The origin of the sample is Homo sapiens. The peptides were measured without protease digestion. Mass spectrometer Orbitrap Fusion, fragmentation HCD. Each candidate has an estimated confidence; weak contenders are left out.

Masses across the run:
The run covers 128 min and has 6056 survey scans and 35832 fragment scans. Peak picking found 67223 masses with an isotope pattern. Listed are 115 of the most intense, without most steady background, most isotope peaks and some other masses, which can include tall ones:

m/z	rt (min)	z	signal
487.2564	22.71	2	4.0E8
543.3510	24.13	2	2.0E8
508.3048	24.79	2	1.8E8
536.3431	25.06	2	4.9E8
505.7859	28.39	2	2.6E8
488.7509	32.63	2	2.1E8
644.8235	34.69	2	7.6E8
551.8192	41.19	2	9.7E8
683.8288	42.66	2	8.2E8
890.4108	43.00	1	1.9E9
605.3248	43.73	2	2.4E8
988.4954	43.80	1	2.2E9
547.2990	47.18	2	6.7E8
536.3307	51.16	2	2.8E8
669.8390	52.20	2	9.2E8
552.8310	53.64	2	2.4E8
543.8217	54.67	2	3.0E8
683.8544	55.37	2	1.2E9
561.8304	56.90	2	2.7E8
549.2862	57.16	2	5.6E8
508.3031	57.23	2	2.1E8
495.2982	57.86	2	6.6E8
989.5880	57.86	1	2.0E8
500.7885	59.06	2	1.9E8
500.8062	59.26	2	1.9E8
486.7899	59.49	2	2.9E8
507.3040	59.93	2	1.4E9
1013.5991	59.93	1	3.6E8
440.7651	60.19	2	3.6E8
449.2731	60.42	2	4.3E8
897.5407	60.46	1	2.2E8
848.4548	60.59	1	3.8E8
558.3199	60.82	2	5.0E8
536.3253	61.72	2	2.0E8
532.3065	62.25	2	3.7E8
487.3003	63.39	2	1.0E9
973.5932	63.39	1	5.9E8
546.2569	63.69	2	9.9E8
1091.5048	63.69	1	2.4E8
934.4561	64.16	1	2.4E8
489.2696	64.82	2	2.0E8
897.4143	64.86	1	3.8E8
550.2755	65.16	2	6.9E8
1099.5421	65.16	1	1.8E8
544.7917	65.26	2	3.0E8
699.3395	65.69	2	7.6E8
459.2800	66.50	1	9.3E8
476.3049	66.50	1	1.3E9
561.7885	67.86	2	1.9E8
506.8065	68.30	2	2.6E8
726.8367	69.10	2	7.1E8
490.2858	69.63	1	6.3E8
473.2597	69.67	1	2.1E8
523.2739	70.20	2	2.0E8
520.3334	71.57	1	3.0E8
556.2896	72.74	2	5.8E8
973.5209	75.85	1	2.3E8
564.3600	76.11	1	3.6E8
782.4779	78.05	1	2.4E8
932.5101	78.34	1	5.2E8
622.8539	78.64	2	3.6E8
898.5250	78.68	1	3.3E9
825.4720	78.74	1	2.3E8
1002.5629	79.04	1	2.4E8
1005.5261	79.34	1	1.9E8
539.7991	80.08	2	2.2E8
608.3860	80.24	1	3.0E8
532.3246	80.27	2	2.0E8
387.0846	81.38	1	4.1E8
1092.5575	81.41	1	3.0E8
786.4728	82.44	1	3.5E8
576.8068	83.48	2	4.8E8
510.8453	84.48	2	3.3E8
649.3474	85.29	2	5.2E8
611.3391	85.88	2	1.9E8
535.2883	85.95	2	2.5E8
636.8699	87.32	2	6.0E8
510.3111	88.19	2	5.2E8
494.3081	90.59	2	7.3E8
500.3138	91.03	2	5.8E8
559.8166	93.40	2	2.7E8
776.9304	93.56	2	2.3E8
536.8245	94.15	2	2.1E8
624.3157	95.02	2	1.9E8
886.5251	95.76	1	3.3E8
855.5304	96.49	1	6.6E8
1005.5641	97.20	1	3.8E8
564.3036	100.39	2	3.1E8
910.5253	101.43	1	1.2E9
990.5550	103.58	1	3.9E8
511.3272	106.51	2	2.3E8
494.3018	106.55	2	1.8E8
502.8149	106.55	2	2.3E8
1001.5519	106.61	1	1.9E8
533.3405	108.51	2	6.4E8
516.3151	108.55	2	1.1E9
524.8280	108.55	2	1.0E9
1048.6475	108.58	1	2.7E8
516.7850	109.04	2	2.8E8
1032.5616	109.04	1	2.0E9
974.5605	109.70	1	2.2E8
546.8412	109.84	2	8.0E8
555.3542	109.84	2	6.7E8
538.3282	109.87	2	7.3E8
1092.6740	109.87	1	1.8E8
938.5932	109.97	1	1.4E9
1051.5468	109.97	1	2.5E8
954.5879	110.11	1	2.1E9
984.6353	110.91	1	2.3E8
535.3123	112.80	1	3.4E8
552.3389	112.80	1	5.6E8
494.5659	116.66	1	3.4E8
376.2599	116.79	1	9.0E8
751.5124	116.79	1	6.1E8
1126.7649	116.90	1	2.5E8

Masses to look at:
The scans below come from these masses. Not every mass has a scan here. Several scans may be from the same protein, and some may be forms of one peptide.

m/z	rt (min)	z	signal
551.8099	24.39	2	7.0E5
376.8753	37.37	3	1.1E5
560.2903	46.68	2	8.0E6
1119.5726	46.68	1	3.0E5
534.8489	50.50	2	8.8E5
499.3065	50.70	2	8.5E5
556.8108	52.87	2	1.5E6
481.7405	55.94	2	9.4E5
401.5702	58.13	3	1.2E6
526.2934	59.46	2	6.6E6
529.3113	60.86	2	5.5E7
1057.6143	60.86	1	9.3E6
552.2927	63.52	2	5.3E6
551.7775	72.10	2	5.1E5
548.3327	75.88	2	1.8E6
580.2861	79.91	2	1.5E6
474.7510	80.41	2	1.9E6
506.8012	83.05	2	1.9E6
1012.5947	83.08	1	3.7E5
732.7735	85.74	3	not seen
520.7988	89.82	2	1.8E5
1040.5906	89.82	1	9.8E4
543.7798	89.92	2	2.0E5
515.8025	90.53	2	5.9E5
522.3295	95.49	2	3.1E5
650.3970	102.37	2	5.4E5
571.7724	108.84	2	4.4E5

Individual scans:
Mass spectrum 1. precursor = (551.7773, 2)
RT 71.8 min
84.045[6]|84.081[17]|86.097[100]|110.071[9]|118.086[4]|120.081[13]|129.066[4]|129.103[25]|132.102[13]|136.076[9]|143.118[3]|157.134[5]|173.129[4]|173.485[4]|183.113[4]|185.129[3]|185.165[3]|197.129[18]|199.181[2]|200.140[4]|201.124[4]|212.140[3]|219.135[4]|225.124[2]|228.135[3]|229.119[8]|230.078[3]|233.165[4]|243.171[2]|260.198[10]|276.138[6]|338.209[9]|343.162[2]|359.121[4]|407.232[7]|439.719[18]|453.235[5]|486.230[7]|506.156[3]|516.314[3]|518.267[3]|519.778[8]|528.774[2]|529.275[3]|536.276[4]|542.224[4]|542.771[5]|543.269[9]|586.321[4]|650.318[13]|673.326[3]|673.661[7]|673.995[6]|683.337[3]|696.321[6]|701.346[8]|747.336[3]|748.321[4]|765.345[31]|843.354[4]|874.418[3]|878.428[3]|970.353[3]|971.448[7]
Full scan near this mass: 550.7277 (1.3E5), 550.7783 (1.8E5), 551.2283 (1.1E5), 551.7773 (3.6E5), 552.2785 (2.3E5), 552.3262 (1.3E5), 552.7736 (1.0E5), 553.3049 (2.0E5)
Labelled peaks: 132.102 (y1) | 260.198 (y2) | 407.232 (y3) | 536.276 (y4) | 650.318 (y5) | 765.345 (y6) | 878.428 (y7) | 439.719 (y7^2+) | 225.124 (b2) | 338.209 (b3) | 453.235 (b4) | 696.321 (b6) | 843.354 (b7) | 971.448 (b8) | 486.230 (b8^2+) | 243.171 (y2-NH3) | 518.267 (y4-H2O) | 586.321 (y5-CH4SO) | 701.346 (y6-CH4SO) | 747.336 (y6-H2O) | 748.321 (y6-NH3) | 84.045 (a1) | 197.129 (a2) | 519.778 (parent-CH4SO^2+) | 542.771 (parent-H2O^2+) | 543.269 (parent-NH3^2+) | 201.124 (internal LD-CO) | 229.119 (internal LD) | 230.078 (internal DN) | 276.138 (internal M(ox)K) | 343.162 (internal LDN) | 359.121 (internal DNE) | 506.156 (internal DNEM(ox)) | 84.081 (immonium K-NH3) | 86.097 (immonium L/I)
What it could be: {"(pyro)-QILDNEM(ox)KL": 0.99}
Source protein: Thioredoxin reductase-like selenoprotein T (SELENOT, P62341)

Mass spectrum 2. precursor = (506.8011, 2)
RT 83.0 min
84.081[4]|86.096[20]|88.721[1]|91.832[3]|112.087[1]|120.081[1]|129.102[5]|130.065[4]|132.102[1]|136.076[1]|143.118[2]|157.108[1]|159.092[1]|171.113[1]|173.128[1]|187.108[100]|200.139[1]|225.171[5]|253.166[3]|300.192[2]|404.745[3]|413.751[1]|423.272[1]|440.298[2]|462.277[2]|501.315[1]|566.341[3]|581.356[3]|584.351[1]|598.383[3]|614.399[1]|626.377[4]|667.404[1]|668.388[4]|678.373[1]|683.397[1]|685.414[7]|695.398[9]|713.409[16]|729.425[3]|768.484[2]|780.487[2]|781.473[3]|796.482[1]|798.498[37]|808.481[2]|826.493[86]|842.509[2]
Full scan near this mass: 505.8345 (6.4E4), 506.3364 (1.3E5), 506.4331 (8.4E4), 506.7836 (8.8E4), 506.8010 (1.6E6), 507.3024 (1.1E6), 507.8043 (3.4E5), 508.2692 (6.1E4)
Labelled peaks: 187.108 (y2) | 300.192 (y3) | 440.298 (b4) | 626.377 (b5) | 713.409 (b6) | 826.493 (b7) | 413.751 (b7^2+) | 462.277 (b8^2+) | 253.166 (b2-NH3) | 423.272 (b4-NH3) | 695.398 (b6-H2O) | 808.481 (b7-H2O) | 404.745 (b7-H2O^2+) | 598.383 (a5) | 685.414 (a6) | 798.498 (a7) | 86.096 (immonium L/I) | 112.087 (immonium R-NH3) | 159.092 (immonium W)
What it could be: {"RLLGWSLPA": 0.99}
Source protein: NADH dehydrogenase [ubiquinone] flavoprotein 1, mitochondrial (NDUFV1, P49821)
Probable second peptide in the scan: GIIDINVRL, 2+, precursor 506.81. Ions: 132.102 (y1) | 171.113 (b2) | 501.315 (y4) | 614.399 (y5) | 729.425 (y6) | 842.509 (y7)

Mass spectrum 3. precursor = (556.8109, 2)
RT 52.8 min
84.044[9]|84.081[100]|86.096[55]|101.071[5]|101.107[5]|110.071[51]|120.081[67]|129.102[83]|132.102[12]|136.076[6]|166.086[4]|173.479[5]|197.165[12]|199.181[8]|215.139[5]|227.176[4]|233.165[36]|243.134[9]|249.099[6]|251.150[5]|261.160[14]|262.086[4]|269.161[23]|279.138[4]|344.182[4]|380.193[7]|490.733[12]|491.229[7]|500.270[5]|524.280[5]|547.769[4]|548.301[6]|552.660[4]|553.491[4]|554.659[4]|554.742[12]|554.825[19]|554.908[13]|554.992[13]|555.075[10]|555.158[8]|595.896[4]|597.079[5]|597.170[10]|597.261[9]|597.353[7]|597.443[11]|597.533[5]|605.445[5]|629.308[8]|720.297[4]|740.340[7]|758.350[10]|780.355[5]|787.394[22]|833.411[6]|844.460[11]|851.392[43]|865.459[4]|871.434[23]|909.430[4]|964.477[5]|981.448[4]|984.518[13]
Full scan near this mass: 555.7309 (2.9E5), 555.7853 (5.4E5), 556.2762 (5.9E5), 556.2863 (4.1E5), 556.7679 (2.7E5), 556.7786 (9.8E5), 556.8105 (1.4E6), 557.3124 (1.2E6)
Labelled peaks: 132.102 (y1) | 269.161 (y2) | 629.308 (y5) | 758.350 (y6) | 871.434 (y7) | 984.518 (y8) | 844.460 (b7) | 251.150 (y2-H2O) | 380.193 (y3-NH3) | 740.340 (y6-H2O) | 101.107 (a1) | 548.301 (parent-NH3^2+) | 344.182 (internal LET) | 84.044 (immonium E-H2O) | 84.081 (immonium K-NH3) | 86.096 (immonium L/I) | 101.071 (immonium Q) | 110.071 (immonium H)
What it could be: {"KLLETMQHL": 0.99}
Source protein: Coiled-coil alpha-helical rod protein 1 (CCHCR1, Q8TD31)

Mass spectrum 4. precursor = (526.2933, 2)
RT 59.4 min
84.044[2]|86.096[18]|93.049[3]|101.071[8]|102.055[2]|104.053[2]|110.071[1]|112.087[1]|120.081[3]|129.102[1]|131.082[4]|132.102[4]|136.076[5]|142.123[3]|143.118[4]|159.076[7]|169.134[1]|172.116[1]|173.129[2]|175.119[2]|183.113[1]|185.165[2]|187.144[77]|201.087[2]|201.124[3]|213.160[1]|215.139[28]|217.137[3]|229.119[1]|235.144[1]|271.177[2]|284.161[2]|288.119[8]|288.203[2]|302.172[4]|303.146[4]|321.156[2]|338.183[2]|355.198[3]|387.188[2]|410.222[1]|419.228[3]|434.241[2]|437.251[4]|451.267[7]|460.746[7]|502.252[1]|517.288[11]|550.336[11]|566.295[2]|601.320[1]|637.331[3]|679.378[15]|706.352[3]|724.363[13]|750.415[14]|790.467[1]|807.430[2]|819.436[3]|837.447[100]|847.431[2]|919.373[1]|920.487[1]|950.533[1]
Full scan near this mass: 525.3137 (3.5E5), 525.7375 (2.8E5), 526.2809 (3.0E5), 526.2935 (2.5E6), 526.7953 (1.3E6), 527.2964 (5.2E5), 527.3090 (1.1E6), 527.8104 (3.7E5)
Labelled peaks: 132.102 (y1) | 288.203 (y2) | 451.267 (y3) | 550.336 (y4) | 679.378 (y5) | 750.415 (y6) | 837.447 (y7) | 419.228 (y7^2+) | 950.533 (y8) | 215.139 (b2) | 302.172 (b3) | 502.252 (b5) | 601.320 (b6) | 920.487 (b8) | 460.746 (b8^2+) | 271.177 (y2-NH3) | 434.241 (y3-NH3) | 819.436 (y7-H2O) | 410.222 (y7-H2O^2+) | 284.161 (b3-H2O) | 355.198 (b4-H2O) | 187.144 (a2) | 517.288 (parent-H2O^2+) | 131.082 (internal SA-CO) | 159.076 (internal SA) | 173.129 (internal LS-CO) | 183.113 (internal LS-H2O) | 201.087 (internal AE) | 201.124 (internal LS) | 229.119 (internal EV) | 288.119 (internal SAE) | 387.188 (internal SAEV) | 84.044 (immonium E-H2O) | 86.096 (immonium L/I) | 102.055 (immonium E) | 112.087 (immonium R-NH3) | 136.076 (immonium Y)
What it could be: {"TLSAEVYRI": 0.99}
Source protein: Nucleolar protein 11 (NOL11, Q9H8H0)

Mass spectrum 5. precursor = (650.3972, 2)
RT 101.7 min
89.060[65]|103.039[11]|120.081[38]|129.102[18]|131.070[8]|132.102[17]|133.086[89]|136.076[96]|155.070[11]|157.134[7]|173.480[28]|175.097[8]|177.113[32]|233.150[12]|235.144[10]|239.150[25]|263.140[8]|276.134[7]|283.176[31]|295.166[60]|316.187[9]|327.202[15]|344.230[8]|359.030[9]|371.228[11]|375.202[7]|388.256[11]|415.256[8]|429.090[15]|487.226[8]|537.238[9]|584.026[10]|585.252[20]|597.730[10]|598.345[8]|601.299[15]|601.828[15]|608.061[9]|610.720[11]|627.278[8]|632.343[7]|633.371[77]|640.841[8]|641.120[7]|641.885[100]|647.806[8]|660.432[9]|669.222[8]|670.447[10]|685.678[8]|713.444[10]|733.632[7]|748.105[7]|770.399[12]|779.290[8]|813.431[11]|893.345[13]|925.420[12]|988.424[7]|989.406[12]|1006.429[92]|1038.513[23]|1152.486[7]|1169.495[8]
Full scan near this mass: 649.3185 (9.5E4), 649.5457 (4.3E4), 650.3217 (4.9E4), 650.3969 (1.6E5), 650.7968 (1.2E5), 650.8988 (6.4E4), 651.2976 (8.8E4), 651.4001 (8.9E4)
Labelled peaks: none made
What it could be: none found

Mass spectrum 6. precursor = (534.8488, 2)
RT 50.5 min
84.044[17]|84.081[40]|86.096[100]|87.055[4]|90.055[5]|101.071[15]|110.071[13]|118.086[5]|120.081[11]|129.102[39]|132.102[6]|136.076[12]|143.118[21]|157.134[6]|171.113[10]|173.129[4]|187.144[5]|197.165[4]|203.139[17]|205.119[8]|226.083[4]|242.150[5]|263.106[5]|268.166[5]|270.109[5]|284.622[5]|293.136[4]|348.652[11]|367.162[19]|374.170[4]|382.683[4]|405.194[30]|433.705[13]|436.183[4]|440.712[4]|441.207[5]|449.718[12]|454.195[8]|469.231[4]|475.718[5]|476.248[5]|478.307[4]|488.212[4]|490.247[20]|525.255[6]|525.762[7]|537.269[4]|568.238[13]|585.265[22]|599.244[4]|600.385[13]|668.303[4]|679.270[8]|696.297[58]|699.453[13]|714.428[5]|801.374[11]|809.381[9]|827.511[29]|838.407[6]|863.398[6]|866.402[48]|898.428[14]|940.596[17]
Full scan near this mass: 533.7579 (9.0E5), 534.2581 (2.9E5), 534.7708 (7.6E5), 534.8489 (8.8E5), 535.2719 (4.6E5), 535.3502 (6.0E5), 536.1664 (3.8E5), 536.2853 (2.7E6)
Labelled peaks: 132.102 (y1) | 600.385 (y5) | 699.453 (y6) | 827.511 (y7) | 940.596 (y8) | 84.044 (immonium Q-NH3) | 84.081 (immonium K-NH3) | 86.096 (immonium L/I) | 101.071 (immonium Q)
What it could be: {"KLQVALQRL": 0.98}
Source protein: E3 ubiquitin-protein ligase TRIM22 (TRIM22, Q8IYM9)
Probable second peptide in the scan: GLPPGDSNQLA, 2+, precursor 534.77. Ions: 90.055 (y1) | 171.113 (b2) | 203.139 (y2) | 268.166 (b3) | 537.269 (b6) | 801.374 (y8) | 866.402 (b9) | 898.428 (y9)

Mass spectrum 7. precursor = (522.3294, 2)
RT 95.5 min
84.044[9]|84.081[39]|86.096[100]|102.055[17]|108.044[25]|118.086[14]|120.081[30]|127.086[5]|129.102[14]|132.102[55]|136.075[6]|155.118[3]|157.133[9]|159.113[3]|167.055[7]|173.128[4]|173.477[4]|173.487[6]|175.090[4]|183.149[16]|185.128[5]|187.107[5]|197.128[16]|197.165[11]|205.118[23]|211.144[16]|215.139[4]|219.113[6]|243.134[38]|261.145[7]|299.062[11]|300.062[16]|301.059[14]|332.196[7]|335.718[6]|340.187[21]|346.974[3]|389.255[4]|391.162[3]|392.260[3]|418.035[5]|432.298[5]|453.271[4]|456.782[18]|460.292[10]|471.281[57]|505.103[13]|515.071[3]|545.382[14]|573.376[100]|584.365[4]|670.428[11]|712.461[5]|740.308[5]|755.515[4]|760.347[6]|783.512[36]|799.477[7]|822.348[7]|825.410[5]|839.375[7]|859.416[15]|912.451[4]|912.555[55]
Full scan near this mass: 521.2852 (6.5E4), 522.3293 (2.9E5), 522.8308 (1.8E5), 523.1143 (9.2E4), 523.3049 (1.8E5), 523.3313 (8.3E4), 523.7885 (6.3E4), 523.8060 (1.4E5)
Labelled peaks: 132.102 (y1) | 261.145 (y2) | 471.281 (y4) | 584.365 (y5) | 389.255 (b3) | 460.292 (b4) | 573.376 (b5) | 670.428 (b6) | 335.718 (b6^2+) | 783.512 (b7) | 392.260 (b7^2+) | 912.555 (b8) | 456.782 (b8^2+) | 243.134 (y2-H2O) | 453.271 (y4-H2O) | 432.298 (a4) | 545.382 (a5) | 755.515 (a7) | 157.133 (internal AI-CO) | 183.149 (internal IP-CO) | 185.128 (internal AI) | 211.144 (internal IP) | 219.113 (internal FA) | 332.196 (internal IFA) | 340.187 (internal PLE) | 84.044 (immonium E-H2O) | 84.081 (immonium K-NH3) | 86.096 (immonium L/I) | 102.055 (immonium E) | 120.081 (immonium F)
What it could be: {"KIFAIPLEI": 0.99}
Source protein: Hexokinase HKDC1 (HKDC1, Q2TB90)

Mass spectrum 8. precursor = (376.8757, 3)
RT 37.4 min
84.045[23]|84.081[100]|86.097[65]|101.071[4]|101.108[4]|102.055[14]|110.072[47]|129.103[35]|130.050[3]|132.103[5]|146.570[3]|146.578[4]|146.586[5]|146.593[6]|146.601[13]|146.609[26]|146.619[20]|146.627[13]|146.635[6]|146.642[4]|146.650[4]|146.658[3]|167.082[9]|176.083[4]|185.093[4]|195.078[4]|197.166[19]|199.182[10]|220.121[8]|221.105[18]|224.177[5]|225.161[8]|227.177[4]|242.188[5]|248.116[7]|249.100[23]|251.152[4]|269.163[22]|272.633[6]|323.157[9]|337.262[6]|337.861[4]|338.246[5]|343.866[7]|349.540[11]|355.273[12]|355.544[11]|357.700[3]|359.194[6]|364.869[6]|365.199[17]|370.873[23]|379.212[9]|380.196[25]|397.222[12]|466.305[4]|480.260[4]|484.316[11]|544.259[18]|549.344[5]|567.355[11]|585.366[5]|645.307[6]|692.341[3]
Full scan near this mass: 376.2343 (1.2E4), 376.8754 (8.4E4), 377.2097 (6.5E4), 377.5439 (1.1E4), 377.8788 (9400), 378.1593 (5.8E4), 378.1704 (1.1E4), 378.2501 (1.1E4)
Against scan 3, the neutral mass is about 16.00 Da heavier. Recurring here: that scan's y1 and y2. Moved by the same mass: scan 3's y5 to 645.307.
Labelled peaks: 132.103 (y1) | 269.163 (y2) | 397.222 (y3) | 544.259 (y4) | 272.633 (y4^2+) | 645.307 (y5) | 323.157 (y5^2+) | 242.188 (b2) | 355.273 (b3) | 484.316 (b4) | 585.366 (b5) | 251.152 (y2-H2O) | 379.212 (y3-H2O) | 380.196 (y3-NH3) | 480.260 (y4-CH4SO) | 224.177 (b2-H2O) | 225.161 (b2-NH3) | 337.262 (b3-H2O) | 338.246 (b3-NH3) | 466.305 (b4-H2O) | 567.355 (b5-H2O) | 357.700 (b6-H2O^2+) | 101.108 (a1) | 355.544 (parent-CH4SO^3+) | 370.873 (parent-H2O^3+) | 84.045 (immonium E-H2O) | 84.081 (immonium K-NH3) | 86.097 (immonium L/I) | 101.071 (immonium Q) | 102.055 (immonium E) | 110.072 (immonium H)
What it could be: {"KLLETM(ox)QHL": 0.99}
Source protein: Coiled-coil alpha-helical rod protein 1 (CCHCR1, Q8TD31)

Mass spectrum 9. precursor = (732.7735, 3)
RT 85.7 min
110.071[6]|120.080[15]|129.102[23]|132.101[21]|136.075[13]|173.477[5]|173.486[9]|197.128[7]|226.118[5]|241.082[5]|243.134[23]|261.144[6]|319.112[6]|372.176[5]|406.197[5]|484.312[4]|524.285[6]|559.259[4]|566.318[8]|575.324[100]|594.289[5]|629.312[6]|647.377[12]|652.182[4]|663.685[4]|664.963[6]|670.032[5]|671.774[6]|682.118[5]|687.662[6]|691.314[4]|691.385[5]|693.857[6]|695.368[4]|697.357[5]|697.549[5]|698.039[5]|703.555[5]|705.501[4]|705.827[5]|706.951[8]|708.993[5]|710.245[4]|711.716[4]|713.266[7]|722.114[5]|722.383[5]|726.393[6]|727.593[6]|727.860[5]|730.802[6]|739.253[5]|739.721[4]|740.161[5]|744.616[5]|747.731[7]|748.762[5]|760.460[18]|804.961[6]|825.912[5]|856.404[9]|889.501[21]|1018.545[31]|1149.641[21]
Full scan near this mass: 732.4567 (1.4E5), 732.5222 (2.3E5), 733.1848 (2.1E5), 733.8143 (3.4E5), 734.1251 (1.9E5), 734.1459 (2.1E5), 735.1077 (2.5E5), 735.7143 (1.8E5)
Labelled peaks: none made
What it could be: unknown

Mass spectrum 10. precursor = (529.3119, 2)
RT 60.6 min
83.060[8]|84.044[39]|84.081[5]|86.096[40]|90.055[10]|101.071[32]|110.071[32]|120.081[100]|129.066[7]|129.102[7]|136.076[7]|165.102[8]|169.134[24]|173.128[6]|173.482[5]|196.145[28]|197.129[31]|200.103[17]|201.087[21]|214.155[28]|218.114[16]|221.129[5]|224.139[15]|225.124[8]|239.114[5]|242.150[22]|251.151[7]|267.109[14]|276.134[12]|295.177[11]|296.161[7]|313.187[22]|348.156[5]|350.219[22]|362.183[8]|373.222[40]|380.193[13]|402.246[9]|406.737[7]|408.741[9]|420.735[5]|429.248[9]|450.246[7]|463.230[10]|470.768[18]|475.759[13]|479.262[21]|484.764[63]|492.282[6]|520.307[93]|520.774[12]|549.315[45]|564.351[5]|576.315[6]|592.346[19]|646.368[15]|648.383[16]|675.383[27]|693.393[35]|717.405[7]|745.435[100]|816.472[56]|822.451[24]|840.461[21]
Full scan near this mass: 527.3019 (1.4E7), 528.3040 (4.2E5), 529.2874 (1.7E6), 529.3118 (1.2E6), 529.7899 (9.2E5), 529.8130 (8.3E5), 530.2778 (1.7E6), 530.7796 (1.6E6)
Labelled peaks: 402.246 (y3) | 549.315 (y4) | 648.383 (y5) | 745.435 (y6) | 373.222 (y6^2+) | 816.472 (y7) | 408.741 (y7^2+) | 242.150 (b2) | 313.187 (b3) | 470.768 (b8^2+) | 224.139 (b2-H2O) | 225.124 (b2-NH3) | 295.177 (b3-H2O) | 296.161 (b3-NH3) | 492.282 (b5-NH3) | 101.071 (a1) | 214.155 (a2) | 520.307 (parent-H2O^2+) | 169.134 (internal PV-CO) | 197.129 (internal PV) | 276.134 (internal FQ) | 84.044 (immonium Q-NH3) | 86.096 (immonium L/I) | 120.081 (immonium F)
What it could be: {"QLAPVFQRV": 0.99}
Source protein: Conserved oligomeric Golgi complex subunit 8 (COG8, Q96MW5)
Probable second peptide in the scan: VLHELTFQA, 2+, precursor 529.29. Ions: 90.055 (y1) | 218.114 (y2) | 350.219 (b3) | 479.262 (b4) | 592.346 (b5) | 693.393 (b6) | 840.461 (b7)

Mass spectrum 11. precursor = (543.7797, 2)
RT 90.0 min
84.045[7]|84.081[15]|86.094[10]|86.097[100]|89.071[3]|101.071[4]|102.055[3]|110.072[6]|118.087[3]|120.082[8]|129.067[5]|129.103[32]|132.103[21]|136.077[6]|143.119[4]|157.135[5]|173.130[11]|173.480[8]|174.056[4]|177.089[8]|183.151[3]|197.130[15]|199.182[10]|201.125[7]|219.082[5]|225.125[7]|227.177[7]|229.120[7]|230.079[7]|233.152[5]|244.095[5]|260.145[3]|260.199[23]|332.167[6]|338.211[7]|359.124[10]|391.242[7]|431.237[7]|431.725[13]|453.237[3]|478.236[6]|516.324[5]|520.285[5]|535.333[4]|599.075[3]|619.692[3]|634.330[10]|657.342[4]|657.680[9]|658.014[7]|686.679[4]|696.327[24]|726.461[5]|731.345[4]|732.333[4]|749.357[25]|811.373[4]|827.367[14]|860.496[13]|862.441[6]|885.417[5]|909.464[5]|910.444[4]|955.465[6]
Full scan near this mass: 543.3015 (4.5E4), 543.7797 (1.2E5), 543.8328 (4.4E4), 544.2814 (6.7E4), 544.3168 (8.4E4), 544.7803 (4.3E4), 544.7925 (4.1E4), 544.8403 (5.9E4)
Against scan 1, this peptide measures about 16.00 Da lighter. Shared peaks include that scan's b2, b3, b4, b6, y1 and y2. Shifted by that mass, divided by the ion's charge: that scan's b7 to 827.367, b8 to 955.465, b8^2+ to 478.236, y3 to 391.242, y4 to 520.285.
Labelled peaks: 132.103 (y1) | 260.199 (y2) | 391.242 (y3) | 520.285 (y4) | 634.330 (y5) | 749.357 (y6) | 862.441 (y7) | 431.725 (y7^2+) | 225.125 (b2) | 338.211 (b3) | 453.237 (b4) | 696.327 (b6) | 827.367 (b7) | 955.465 (b8) | 478.236 (b8^2+) | 731.345 (y6-H2O) | 732.333 (y6-NH3) | 84.045 (a1) | 197.130 (a2) | 199.182 (internal IL-CO) | 201.125 (internal LD-CO) | 227.177 (internal IL) | 229.120 (internal LD) | 230.079 (internal DN) | 244.095 (internal NE) | 260.145 (internal MK) | 359.124 (internal DNE) | 84.081 (immonium K-NH3) | 86.097 (immonium L/I) | 101.071 (immonium Q) | 102.055 (immonium E)
What it could be: {"(pyro)-QILDNEMKL": 0.99}
Source protein: Thioredoxin reductase-like selenoprotein T (SELENOT, P62341)

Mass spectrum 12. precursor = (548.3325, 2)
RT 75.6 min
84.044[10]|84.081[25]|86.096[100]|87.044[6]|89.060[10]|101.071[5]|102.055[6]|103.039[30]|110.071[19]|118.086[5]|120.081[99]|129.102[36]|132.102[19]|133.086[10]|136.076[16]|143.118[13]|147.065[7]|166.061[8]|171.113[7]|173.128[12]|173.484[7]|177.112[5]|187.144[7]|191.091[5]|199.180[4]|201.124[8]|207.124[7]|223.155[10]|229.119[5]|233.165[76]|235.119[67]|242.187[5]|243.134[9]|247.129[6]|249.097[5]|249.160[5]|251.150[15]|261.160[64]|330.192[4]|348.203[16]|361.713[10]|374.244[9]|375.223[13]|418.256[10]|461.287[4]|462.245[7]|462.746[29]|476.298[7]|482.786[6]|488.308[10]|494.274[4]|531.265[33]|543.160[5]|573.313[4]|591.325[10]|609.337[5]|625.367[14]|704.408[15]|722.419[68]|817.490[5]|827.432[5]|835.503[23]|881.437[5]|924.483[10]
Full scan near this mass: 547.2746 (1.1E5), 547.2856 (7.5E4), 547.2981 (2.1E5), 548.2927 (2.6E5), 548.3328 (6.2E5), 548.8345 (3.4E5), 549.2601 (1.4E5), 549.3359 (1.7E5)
Labelled peaks: 132.102 (y1) | 247.129 (y2) | 375.223 (y3) | 488.308 (y4) | 625.367 (y5) | 722.419 (y6) | 361.713 (y6^2+) | 835.503 (y7) | 418.256 (y7^2+) | 261.160 (b2) | 374.244 (b3) | 482.786 (b8^2+) | 229.119 (y2-H2O) | 704.408 (y6-H2O) | 817.490 (y7-H2O) | 233.165 (a2) | 207.124 (internal PH-CO) | 223.155 (internal HL-CO) | 235.119 (internal PH) | 242.187 (internal LK) | 251.150 (internal HL) | 348.203 (internal LPH) | 461.287 (internal LLPH) | 476.298 (internal PHLK) | 494.274 (internal HLKD) | 591.325 (internal PHLKD) | 84.081 (immonium K-NH3) | 86.096 (immonium L/I) | 110.071 (immonium H) | 120.081 (immonium F)
What it could be: {"FLLPHLKDI": 0.99}
Source protein: Nucleolar protein 11 (NOL11, Q9H8H0)

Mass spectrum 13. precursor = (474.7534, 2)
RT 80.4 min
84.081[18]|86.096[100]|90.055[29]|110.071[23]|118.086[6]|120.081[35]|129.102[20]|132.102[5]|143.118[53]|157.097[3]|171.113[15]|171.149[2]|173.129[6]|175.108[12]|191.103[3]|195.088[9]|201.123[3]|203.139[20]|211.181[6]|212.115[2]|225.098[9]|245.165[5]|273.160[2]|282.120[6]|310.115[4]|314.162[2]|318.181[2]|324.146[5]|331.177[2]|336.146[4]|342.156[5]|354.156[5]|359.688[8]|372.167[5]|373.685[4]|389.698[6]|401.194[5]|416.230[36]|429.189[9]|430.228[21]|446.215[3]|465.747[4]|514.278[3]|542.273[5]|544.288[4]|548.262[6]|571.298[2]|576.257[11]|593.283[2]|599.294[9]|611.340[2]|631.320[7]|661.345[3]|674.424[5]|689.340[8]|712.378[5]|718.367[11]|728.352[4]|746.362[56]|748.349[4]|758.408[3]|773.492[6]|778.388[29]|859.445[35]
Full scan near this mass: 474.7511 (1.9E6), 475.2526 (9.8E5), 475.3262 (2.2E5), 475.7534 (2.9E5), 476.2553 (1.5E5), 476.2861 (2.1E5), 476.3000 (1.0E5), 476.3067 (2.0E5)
Labelled peaks: 90.055 (y1) | 203.139 (y2) | 544.288 (y5) | 631.320 (y6) | 778.388 (y7) | 389.698 (y7^2+) | 171.113 (b2) | 318.181 (b3) | 542.273 (b5) | 599.294 (b6) | 746.362 (b7) | 373.685 (b7^2+) | 859.445 (b8) | 430.228 (b8^2+) | 728.352 (b7-H2O) | 143.118 (a2) | 514.278 (a5) | 571.298 (a6) | 718.367 (a7) | 465.747 (parent-H2O^2+) | 195.088 (internal HG) | 225.098 (internal SH) | 282.120 (internal SHG) | 342.156 (internal HGF) | 354.156 (internal FSH-H2O) | 372.167 (internal FSH) | 429.189 (internal FSHG) | 86.096 (immonium L/I) | 110.071 (immonium H) | 120.081 (immonium F)
What it could be: {"GLFSHGFLA": 0.99}
Source protein: Transmembrane protein 237 (TMEM237, Q96Q45)

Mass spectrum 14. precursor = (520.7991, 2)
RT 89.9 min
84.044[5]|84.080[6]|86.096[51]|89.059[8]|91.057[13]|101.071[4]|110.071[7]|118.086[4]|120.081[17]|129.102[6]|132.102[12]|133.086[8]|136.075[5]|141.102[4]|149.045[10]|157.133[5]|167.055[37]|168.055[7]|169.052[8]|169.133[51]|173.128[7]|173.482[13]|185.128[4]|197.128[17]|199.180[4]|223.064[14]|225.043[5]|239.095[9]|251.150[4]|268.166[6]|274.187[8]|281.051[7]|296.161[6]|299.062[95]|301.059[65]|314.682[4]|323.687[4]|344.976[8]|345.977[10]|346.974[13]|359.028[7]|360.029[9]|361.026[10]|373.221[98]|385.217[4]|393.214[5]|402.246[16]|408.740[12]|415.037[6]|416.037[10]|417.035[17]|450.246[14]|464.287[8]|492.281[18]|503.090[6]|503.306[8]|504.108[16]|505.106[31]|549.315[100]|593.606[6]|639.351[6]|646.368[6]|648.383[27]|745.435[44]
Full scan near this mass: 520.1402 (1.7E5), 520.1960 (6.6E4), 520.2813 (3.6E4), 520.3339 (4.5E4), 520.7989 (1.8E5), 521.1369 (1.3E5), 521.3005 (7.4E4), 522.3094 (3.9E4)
Compared with scan 10, this peptide measures about 17.03 Da lighter. Shared peaks include that scan's y3, y4, y5, y6, y6^2+ and y7^2+. Shifted by that mass: scan 10's b3 to 296.161.
Labelled peaks: 118.086 (y1) | 274.187 (y2) | 402.246 (y3) | 549.315 (y4) | 648.383 (y5) | 745.435 (y6) | 373.221 (y6^2+) | 408.740 (y7^2+) | 296.161 (b3) | 393.214 (b4) | 492.281 (b5) | 639.351 (b6) | 385.217 (y3-NH3) | 84.044 (a1) | 197.128 (a2) | 268.166 (a3) | 464.287 (a5) | 157.133 (internal LA-CO) | 185.128 (internal LA) | 86.096 (immonium L/I) | 101.071 (immonium Q) | 120.081 (immonium F)
What it could be: {"(pyro)-QLAPVFQRV": 0.99}
Source protein: Conserved oligomeric Golgi complex subunit 8 (COG8, Q96MW5)

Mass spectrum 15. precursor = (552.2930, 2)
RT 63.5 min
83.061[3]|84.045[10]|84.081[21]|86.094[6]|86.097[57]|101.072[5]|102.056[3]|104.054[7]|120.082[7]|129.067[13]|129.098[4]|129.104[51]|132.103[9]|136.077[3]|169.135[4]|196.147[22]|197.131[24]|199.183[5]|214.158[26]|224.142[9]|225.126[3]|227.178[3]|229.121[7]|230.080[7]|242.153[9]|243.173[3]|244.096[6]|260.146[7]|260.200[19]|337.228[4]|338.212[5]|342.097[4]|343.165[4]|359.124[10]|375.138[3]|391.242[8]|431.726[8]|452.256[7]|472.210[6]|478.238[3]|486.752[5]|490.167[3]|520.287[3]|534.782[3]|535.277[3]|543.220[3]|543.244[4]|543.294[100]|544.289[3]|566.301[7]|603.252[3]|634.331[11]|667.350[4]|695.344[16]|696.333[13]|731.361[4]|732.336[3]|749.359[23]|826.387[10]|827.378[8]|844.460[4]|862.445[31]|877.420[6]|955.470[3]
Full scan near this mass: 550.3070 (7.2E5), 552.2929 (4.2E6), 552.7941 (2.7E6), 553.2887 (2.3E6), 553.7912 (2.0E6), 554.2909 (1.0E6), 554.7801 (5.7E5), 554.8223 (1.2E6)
Relative to scan 11, this peptide measures about 17.03 Da heavier. Shared peaks include that scan's y1, y2, y3, y4, y5, y6, y7 and y7^2+. Moved by the same mass, divided by the ion's charge: scan 11's b2 to 242.153, b8^2+ to 486.752.
Labelled peaks: 132.103 (y1) | 260.200 (y2) | 391.242 (y3) | 520.287 (y4) | 634.331 (y5) | 749.359 (y6) | 862.445 (y7) | 431.726 (y7^2+) | 242.153 (b2) | 486.752 (b8^2+) | 243.173 (y2-NH3) | 732.336 (y6-NH3) | 224.142 (b2-H2O) | 225.126 (b2-NH3) | 337.228 (b3-H2O) | 338.212 (b3-NH3) | 452.256 (b4-H2O) | 566.301 (b5-H2O) | 695.344 (b6-H2O) | 696.333 (b6-NH3) | 826.387 (b7-H2O) | 827.378 (b7-NH3) | 955.470 (b8-NH3) | 478.238 (b8-NH3^2+) | 101.072 (a1) | 214.158 (a2) | 543.294 (parent-H2O^2+) | 199.183 (internal IL-CO) | 227.178 (internal IL) | 229.121 (internal LD) | 230.080 (internal DN) | 244.096 (internal NE) | 260.146 (internal MK) | 343.165 (internal LDN) | 359.124 (internal DNE) | 375.138 (internal NEM) | 472.210 (internal LDNE) | 490.167 (internal DNEM) | 84.045 (immonium E-H2O) | 84.081 (immonium K-NH3) | 86.097 (immonium L/I) | 102.056 (immonium E) | 104.054 (immonium M)
What it could be: {"QILDNEMKL": 0.99}
Source protein: Thioredoxin reductase-like selenoprotein T (SELENOT, P62341)

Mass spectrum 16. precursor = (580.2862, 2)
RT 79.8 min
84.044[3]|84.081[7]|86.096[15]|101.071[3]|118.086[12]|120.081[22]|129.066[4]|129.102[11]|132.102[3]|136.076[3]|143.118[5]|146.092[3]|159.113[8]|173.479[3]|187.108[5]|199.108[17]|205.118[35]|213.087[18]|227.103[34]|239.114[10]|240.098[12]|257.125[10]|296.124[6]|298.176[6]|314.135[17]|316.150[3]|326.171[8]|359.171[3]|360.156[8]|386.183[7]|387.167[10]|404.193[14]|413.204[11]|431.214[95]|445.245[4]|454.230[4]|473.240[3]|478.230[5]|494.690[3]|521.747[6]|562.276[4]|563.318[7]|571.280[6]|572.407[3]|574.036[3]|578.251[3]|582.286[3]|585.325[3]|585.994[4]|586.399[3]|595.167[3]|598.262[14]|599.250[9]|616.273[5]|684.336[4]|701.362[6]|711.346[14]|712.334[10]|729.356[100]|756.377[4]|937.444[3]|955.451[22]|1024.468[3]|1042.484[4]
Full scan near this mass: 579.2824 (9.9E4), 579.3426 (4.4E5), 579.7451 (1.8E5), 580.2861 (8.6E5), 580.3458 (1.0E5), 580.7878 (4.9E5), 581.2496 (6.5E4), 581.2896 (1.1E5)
Labelled peaks: 118.086 (y1) | 205.118 (y2) | 431.214 (y4) | 756.377 (y7) | 257.125 (b2) | 404.193 (b3) | 616.273 (b5) | 729.356 (b6) | 955.451 (b8) | 1042.484 (b9) | 187.108 (y2-H2O) | 316.150 (y3-H2O) | 413.204 (y4-H2O) | 239.114 (b2-H2O) | 240.098 (b2-NH3) | 386.183 (b3-H2O) | 387.167 (b3-NH3) | 598.262 (b5-H2O) | 599.250 (b5-NH3) | 711.346 (b6-H2O) | 712.334 (b6-NH3) | 937.444 (b8-H2O) | 1024.468 (b9-H2O) | 101.071 (a1) | 701.362 (a6) | 571.280 (parent-H2O^2+) | 199.108 (internal PE-CO) | 213.087 (internal PD) | 227.103 (internal PE) | 296.124 (internal PES-H2O) | 314.135 (internal PES) | 326.171 (internal PDI) | 360.156 (internal FPD) | 473.240 (internal FPDI) | 84.044 (immonium E-H2O) | 86.096 (immonium L/I) | 120.081 (immonium F)
What it could be: {"QQFPDIPESV": 0.99}
Source protein: Nucleolar protein 11 (NOL11, Q9H8H0)

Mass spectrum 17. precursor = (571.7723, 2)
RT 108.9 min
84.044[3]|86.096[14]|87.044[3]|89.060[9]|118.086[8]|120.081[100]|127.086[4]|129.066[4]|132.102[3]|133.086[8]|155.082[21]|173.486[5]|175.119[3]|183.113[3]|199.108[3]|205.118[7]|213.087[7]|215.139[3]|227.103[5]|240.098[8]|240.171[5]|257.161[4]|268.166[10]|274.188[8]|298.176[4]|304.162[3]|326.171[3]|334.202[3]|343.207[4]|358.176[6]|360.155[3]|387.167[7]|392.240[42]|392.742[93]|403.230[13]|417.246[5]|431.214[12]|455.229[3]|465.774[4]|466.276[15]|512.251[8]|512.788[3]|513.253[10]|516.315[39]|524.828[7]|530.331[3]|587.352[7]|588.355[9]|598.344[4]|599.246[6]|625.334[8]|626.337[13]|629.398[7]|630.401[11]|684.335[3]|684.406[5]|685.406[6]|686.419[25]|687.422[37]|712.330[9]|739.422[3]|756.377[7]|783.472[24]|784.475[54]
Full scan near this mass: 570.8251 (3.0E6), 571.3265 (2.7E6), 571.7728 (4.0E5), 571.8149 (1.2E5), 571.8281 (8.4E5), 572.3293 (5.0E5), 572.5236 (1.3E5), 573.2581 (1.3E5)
Relative to scan 16, this peptide measures about 17.03 Da lighter. Recurring here: scan 16's y1, y2, y4 and y7. Moved by the same mass: that scan's b2 to 240.098, b3 to 387.167, b5 to 599.246, b6 to 712.330.
Labelled peaks: 118.086 (y1) | 205.118 (y2) | 431.214 (y4) | 756.377 (y7) | 240.098 (b2) | 387.167 (b3) | 599.246 (b5) | 712.330 (b6) | 84.044 (a1) | 684.335 (a6) | 326.171 (internal PDI) | 360.155 (internal FPD) | 86.096 (immonium L/I) | 120.081 (immonium F)
What it could be: {"(pyro)-QQFPDIPESV": 0.99}
Source protein: Nucleolar protein 11 (NOL11, Q9H8H0)

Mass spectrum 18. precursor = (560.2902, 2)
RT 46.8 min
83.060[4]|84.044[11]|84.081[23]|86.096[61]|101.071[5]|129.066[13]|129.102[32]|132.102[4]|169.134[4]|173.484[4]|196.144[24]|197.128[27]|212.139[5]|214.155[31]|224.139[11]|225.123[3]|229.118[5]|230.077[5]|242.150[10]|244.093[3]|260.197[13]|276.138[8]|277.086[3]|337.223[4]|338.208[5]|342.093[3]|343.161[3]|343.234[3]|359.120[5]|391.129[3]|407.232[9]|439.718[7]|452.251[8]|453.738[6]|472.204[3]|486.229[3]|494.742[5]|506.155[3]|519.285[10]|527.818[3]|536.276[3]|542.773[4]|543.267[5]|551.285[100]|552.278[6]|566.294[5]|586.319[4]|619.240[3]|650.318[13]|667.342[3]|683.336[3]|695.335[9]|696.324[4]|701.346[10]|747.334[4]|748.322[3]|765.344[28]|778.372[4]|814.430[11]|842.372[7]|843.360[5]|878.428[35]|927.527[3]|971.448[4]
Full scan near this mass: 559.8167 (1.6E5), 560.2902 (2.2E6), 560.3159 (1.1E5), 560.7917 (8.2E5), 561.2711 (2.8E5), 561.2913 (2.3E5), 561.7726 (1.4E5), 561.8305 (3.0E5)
Compared with scan 15, this peptide measures about 15.99 Da heavier. Recurring here: that scan's b2, y1 and y2. Moved by the same mass, divided by the ion's charge: that scan's b8^2+ to 494.742, y3 to 407.232, y4 to 536.276, y5 to 650.318, y6 to 765.344.
Labelled peaks: 132.102 (y1) | 260.197 (y2) | 407.232 (y3) | 536.276 (y4) | 650.318 (y5) | 765.344 (y6) | 878.428 (y7) | 439.718 (y7^2+) | 242.150 (b2) | 494.742 (b8^2+) | 343.234 (y3-CH4SO) | 586.319 (y5-CH4SO) | 701.346 (y6-CH4SO) | 747.334 (y6-H2O) | 748.322 (y6-NH3) | 814.430 (y7-CH4SO) | 224.139 (b2-H2O) | 225.123 (b2-NH3) | 337.223 (b3-H2O) | 338.208 (b3-NH3) | 452.251 (b4-H2O) | 566.294 (b5-H2O) | 695.335 (b6-H2O) | 696.324 (b6-NH3) | 842.372 (b7-H2O) | 843.360 (b7-NH3) | 971.448 (b8-NH3) | 486.229 (b8-NH3^2+) | 101.071 (a1) | 214.155 (a2) | 551.285 (parent-H2O^2+) | 229.118 (internal LD) | 230.077 (internal DN) | 244.093 (internal NE) | 276.138 (internal M(ox)K) | 277.086 (internal EM(ox)) | 343.161 (internal LDN) | 359.120 (internal DNE) | 391.129 (internal NEM(ox)) | 472.204 (internal LDNE) | 506.155 (internal DNEM(ox)) | 84.044 (immonium E-H2O) | 84.081 (immonium K-NH3) | 86.096 (immonium L/I)
What it could be: {"QILDNEM(ox)KL": 0.99}
Source protein: Thioredoxin reductase-like selenoprotein T (SELENOT, P62341)

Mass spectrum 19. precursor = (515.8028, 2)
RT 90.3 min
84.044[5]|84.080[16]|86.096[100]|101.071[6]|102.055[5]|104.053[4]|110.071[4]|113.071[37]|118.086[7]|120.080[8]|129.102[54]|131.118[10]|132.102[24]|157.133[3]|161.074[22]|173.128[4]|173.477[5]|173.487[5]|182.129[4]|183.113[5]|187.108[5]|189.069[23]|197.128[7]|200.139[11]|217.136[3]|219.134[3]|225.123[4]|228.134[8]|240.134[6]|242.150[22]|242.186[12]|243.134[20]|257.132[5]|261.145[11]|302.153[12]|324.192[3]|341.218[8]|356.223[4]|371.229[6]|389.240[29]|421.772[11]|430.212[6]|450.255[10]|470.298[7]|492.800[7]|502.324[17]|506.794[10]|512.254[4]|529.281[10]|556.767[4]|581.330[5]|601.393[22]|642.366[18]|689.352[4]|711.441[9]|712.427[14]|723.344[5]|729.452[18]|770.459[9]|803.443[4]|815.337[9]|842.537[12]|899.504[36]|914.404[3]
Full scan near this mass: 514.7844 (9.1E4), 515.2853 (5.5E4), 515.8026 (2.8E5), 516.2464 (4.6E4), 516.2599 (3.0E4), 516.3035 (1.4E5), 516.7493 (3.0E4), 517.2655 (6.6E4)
Labelled peaks: 132.102 (y1) | 261.145 (y2) | 389.240 (y3) | 502.324 (y4) | 601.393 (y5) | 729.452 (y6) | 842.537 (y7) | 421.772 (y7^2+) | 189.069 (b2) | 302.153 (b3) | 430.212 (b4) | 529.281 (b5) | 642.366 (b6) | 770.459 (b7) | 899.504 (b8) | 450.255 (b8^2+) | 243.134 (y2-H2O) | 371.229 (y3-H2O) | 711.441 (y6-H2O) | 712.427 (y6-NH3) | 356.223 (y6-H2O^2+) | 512.254 (b5-NH3) | 161.074 (a2) | 506.794 (parent-H2O^2+) | 200.139 (internal QV-CO) | 228.134 (internal QV) | 242.150 (internal LQ) | 242.186 (internal LK) | 341.218 (internal LQV) | 470.298 (internal VLKE) | 84.044 (immonium E-H2O) | 84.080 (immonium K-NH3) | 86.096 (immonium L/I) | 101.071 (immonium Q) | 102.055 (immonium E) | 104.053 (immonium M)
What it could be: {"GMLQVLKEL": 0.99}
Source protein: E3 ubiquitin-protein ligase TRIM22 (TRIM22, Q8IYM9)

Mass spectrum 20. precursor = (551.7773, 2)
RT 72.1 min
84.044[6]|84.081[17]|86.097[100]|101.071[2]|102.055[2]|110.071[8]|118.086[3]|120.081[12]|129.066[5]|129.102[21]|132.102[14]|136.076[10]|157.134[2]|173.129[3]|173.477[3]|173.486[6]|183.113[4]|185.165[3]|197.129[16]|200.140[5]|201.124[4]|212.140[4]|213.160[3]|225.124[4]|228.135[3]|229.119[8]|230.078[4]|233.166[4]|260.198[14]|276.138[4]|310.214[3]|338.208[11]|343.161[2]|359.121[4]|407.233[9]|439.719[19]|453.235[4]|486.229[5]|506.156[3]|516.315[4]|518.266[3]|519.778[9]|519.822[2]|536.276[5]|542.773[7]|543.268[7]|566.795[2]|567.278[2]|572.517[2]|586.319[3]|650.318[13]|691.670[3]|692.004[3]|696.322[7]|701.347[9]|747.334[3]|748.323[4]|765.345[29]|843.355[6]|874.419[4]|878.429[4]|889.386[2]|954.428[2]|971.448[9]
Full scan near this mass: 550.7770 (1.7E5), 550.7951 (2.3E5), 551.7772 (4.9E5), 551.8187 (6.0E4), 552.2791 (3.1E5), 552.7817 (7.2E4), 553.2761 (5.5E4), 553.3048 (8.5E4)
The same precursor as scan 1 and at about the same time. The peaks in common include scan 1's y1, y2, y3, y4, y5, y6, y7 and y7^2+.
Labelled peaks: 132.102 (y1) | 260.198 (y2) | 407.233 (y3) | 536.276 (y4) | 650.318 (y5) | 765.345 (y6) | 878.429 (y7) | 439.719 (y7^2+) | 225.124 (b2) | 338.208 (b3) | 453.235 (b4) | 567.278 (b5) | 696.322 (b6) | 843.355 (b7) | 971.448 (b8) | 486.229 (b8^2+) | 518.266 (y4-H2O) | 586.319 (y5-CH4SO) | 701.347 (y6-CH4SO) | 747.334 (y6-H2O) | 748.323 (y6-NH3) | 954.428 (b8-NH3) | 84.044 (a1) | 197.129 (a2) | 310.214 (a3) | 519.778 (parent-CH4SO^2+) | 542.773 (parent-H2O^2+) | 543.268 (parent-NH3^2+) | 201.124 (internal LD-CO) | 229.119 (internal LD) | 230.078 (internal DN) | 276.138 (internal M(ox)K) | 343.161 (internal LDN) | 359.121 (internal DNE) | 506.156 (internal DNEM(ox)) | 84.081 (immonium K-NH3) | 86.097 (immonium L/I) | 101.071 (immonium Q) | 102.055 (immonium E)
What it could be: {"(pyro)-QILDNEM(ox)KL": 0.99}
Source protein: Thioredoxin reductase-like selenoprotein T (SELENOT, P62341)

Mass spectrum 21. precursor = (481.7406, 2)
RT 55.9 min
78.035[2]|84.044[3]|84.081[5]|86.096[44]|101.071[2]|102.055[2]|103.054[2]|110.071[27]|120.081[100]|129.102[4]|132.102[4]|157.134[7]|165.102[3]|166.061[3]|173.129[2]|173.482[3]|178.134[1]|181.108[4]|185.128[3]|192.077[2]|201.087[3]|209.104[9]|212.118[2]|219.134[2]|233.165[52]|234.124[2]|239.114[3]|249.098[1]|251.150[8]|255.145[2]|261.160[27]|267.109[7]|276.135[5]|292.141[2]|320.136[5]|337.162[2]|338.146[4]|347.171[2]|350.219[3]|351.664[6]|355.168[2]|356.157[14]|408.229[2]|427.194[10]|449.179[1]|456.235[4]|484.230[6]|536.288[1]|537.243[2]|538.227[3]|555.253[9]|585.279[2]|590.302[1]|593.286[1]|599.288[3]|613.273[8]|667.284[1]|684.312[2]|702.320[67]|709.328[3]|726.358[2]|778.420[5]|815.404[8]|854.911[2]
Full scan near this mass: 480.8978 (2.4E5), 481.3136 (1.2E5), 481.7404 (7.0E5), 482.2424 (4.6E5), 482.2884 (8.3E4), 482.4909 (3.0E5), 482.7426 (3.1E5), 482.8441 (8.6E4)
Labelled peaks: 356.157 (y3) | 427.194 (y4) | 555.253 (y5) | 702.320 (y6) | 351.664 (y6^2+) | 815.404 (y7) | 261.160 (b2) | 408.229 (b3) | 536.288 (b4) | 201.087 (y2-H2O) | 338.146 (y3-H2O) | 537.243 (y5-H2O) | 538.227 (y5-NH3) | 684.312 (y6-H2O) | 590.302 (b5-NH3) | 233.165 (a2) | 181.108 (internal AH-CO) | 209.104 (internal AH) | 239.114 (internal HE-CO) | 249.098 (internal HE-H2O) | 267.109 (internal HE) | 276.135 (internal FQ) | 337.162 (internal QAH) | 347.171 (internal FQA) | 484.230 (internal FQAH) | 84.044 (immonium E-H2O) | 86.096 (immonium L/I) | 101.071 (immonium Q) | 102.055 (immonium E) | 110.071 (immonium H) | 120.081 (immonium F)
What it could be: {"FLFQAHEA": 0.99}
Source protein: Vascular endothelial zinc finger 1 (VEZF1, Q14119)

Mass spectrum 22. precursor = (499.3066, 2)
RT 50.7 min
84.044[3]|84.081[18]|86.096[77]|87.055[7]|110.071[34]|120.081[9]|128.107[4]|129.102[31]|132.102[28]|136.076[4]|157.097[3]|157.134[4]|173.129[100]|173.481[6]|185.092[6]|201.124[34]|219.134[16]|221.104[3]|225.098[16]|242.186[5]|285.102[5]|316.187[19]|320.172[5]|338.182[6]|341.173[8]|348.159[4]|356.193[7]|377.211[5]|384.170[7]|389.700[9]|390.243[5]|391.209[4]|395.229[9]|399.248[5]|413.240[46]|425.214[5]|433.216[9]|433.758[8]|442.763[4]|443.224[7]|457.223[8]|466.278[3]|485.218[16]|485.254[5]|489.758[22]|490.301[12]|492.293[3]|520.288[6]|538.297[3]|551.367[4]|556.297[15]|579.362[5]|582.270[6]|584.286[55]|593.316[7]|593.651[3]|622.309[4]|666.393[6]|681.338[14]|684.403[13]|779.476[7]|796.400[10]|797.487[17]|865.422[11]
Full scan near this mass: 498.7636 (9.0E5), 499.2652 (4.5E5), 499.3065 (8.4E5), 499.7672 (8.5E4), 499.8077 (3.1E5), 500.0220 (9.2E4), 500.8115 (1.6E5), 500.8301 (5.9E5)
Labelled peaks: 132.102 (y1) | 219.134 (y2) | 356.193 (y3) | 443.224 (y4) | 684.403 (y6) | 797.487 (y7) | 399.248 (y7^2+) | 201.124 (b2) | 779.476 (b7) | 390.243 (b7^2+) | 433.758 (b8^2+) | 338.182 (y3-H2O) | 425.214 (y4-H2O) | 538.297 (y5-H2O) | 666.393 (y6-H2O) | 173.129 (a2) | 490.301 (parent-H2O^2+) | 225.098 (internal SH) | 242.186 (internal LK) | 466.278 (internal KISH) | 84.081 (immonium K-NH3) | 86.096 (immonium L/I) | 110.071 (immonium H)
What it could be: {"SILKISHSL": 0.99}
Source protein: Alpha-catulin (CTNNAL1, Q9UBT7)
Probable second peptide in the scan: SLM(ox)HVPPSL, 2+, precursor 498.76. Ions: 316.187 (y3) | 348.159 (b3) | 413.240 (y4) | 485.218 (b4) | 584.286 (b5) | 681.338 (b6) | 796.400 (y7) | 865.422 (b8)

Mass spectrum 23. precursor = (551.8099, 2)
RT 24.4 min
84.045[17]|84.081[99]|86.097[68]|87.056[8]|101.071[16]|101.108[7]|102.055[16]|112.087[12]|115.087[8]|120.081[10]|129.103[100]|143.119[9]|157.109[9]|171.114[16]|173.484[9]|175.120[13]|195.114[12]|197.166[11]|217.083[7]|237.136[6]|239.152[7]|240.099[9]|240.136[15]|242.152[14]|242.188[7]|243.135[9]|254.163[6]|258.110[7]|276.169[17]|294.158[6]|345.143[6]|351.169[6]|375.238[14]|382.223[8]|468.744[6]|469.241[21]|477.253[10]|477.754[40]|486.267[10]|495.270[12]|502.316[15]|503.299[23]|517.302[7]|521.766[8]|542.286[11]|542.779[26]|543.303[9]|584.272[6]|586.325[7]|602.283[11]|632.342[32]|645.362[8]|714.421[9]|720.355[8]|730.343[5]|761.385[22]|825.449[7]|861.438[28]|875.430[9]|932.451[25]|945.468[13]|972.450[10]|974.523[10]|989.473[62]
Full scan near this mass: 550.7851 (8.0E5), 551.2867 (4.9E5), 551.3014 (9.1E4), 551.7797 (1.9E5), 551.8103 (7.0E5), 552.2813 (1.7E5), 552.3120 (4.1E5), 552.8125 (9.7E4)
Labelled peaks: 517.302 (y4) | 645.362 (y5) | 861.438 (y7) | 974.523 (y8) | 242.188 (b2) | 586.325 (b5) | 714.421 (b6) | 486.267 (b8^2+) | 242.152 (y2-H2O) | 243.135 (y2-NH3) | 825.449 (b7-H2O) | 477.754 (b8-NH3^2+) | 101.108 (a1) | 543.303 (parent-NH3^2+) | 345.143 (internal SEQ) | 84.045 (immonium E-H2O) | 84.081 (immonium K-NH3) | 86.097 (immonium L/I) | 101.071 (immonium Q) | 102.055 (immonium E)
What it could be: {"KLSEQKEQL": 0.99}
Source protein: Alpha-catulin (CTNNAL1, Q9UBT7)

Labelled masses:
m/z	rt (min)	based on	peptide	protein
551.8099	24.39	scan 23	KLSEQKEQL	CTNNAL1
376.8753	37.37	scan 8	KLLETM(ox)QHL	CCHCR1
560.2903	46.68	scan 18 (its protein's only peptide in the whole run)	QILDNEM(ox)KL	SELENOT (rests on one peptide)
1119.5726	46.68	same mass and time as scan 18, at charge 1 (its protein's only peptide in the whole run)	QILDNEM(ox)KL	SELENOT (rests on one peptide)
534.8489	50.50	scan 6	KLQVALQRL	TRIM22
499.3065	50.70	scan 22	SILKISHSL	CTNNAL1
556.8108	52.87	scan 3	KLLETMQHL	CCHCR1
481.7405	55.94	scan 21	FLFQAHEA	VEZF1
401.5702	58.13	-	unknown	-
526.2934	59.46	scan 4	TLSAEVYRI	NOL11
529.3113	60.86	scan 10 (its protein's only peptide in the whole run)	QLAPVFQRV	COG8 (rests on one peptide)
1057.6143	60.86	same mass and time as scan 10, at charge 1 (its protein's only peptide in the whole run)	QLAPVFQRV	COG8 (rests on one peptide)
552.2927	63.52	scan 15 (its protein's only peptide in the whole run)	QILDNEMKL	SELENOT (rests on one peptide)
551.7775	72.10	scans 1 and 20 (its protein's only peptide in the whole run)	(pyro)-QILDNEM(ox)KL	SELENOT (rests on one peptide)
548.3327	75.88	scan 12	FLLPHLKDI	NOL11
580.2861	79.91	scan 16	QQFPDIPESV	NOL11
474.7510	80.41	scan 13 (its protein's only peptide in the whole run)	GLFSHGFLA	TMEM237 (rests on one peptide)
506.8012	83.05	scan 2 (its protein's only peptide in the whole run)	RLLGWSLPA	NDUFV1 (rests on one peptide)
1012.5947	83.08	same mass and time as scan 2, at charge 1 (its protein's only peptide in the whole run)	RLLGWSLPA	NDUFV1 (rests on one peptide)
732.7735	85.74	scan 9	unknown	-
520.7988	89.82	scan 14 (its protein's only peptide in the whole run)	(pyro)-QLAPVFQRV	COG8 (rests on one peptide)
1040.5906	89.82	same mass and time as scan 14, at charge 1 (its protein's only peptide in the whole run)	(pyro)-QLAPVFQRV	COG8 (rests on one peptide)
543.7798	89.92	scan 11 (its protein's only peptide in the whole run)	(pyro)-QILDNEMKL	SELENOT (rests on one peptide)
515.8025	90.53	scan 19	GMLQVLKEL	TRIM22
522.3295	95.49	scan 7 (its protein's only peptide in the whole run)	KIFAIPLEI	HKDC1 (rests on one peptide)
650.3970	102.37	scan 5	unknown	-
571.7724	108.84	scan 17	(pyro)-QQFPDIPESV	NOL11

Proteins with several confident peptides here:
- Scans 4, 12, 16 and 17: 3 peptides of Nucleolar protein 11 (NOL11, Q9H8H0). These scans cover residues 104-112, 491-500 and 600-608 of its 719 residues.
- Scans 6 and 19: 2 peptides of E3 ubiquitin-protein ligase TRIM22 (TRIM22, Q8IYM9). These scans cover residues 143-151 and 285-293 of its 498 residues.
- Scans 22 and 23: 2 peptides of Alpha-catulin (CTNNAL1, Q9UBT7). These scans cover residues 382-390 and 439-447 of its 734 residues.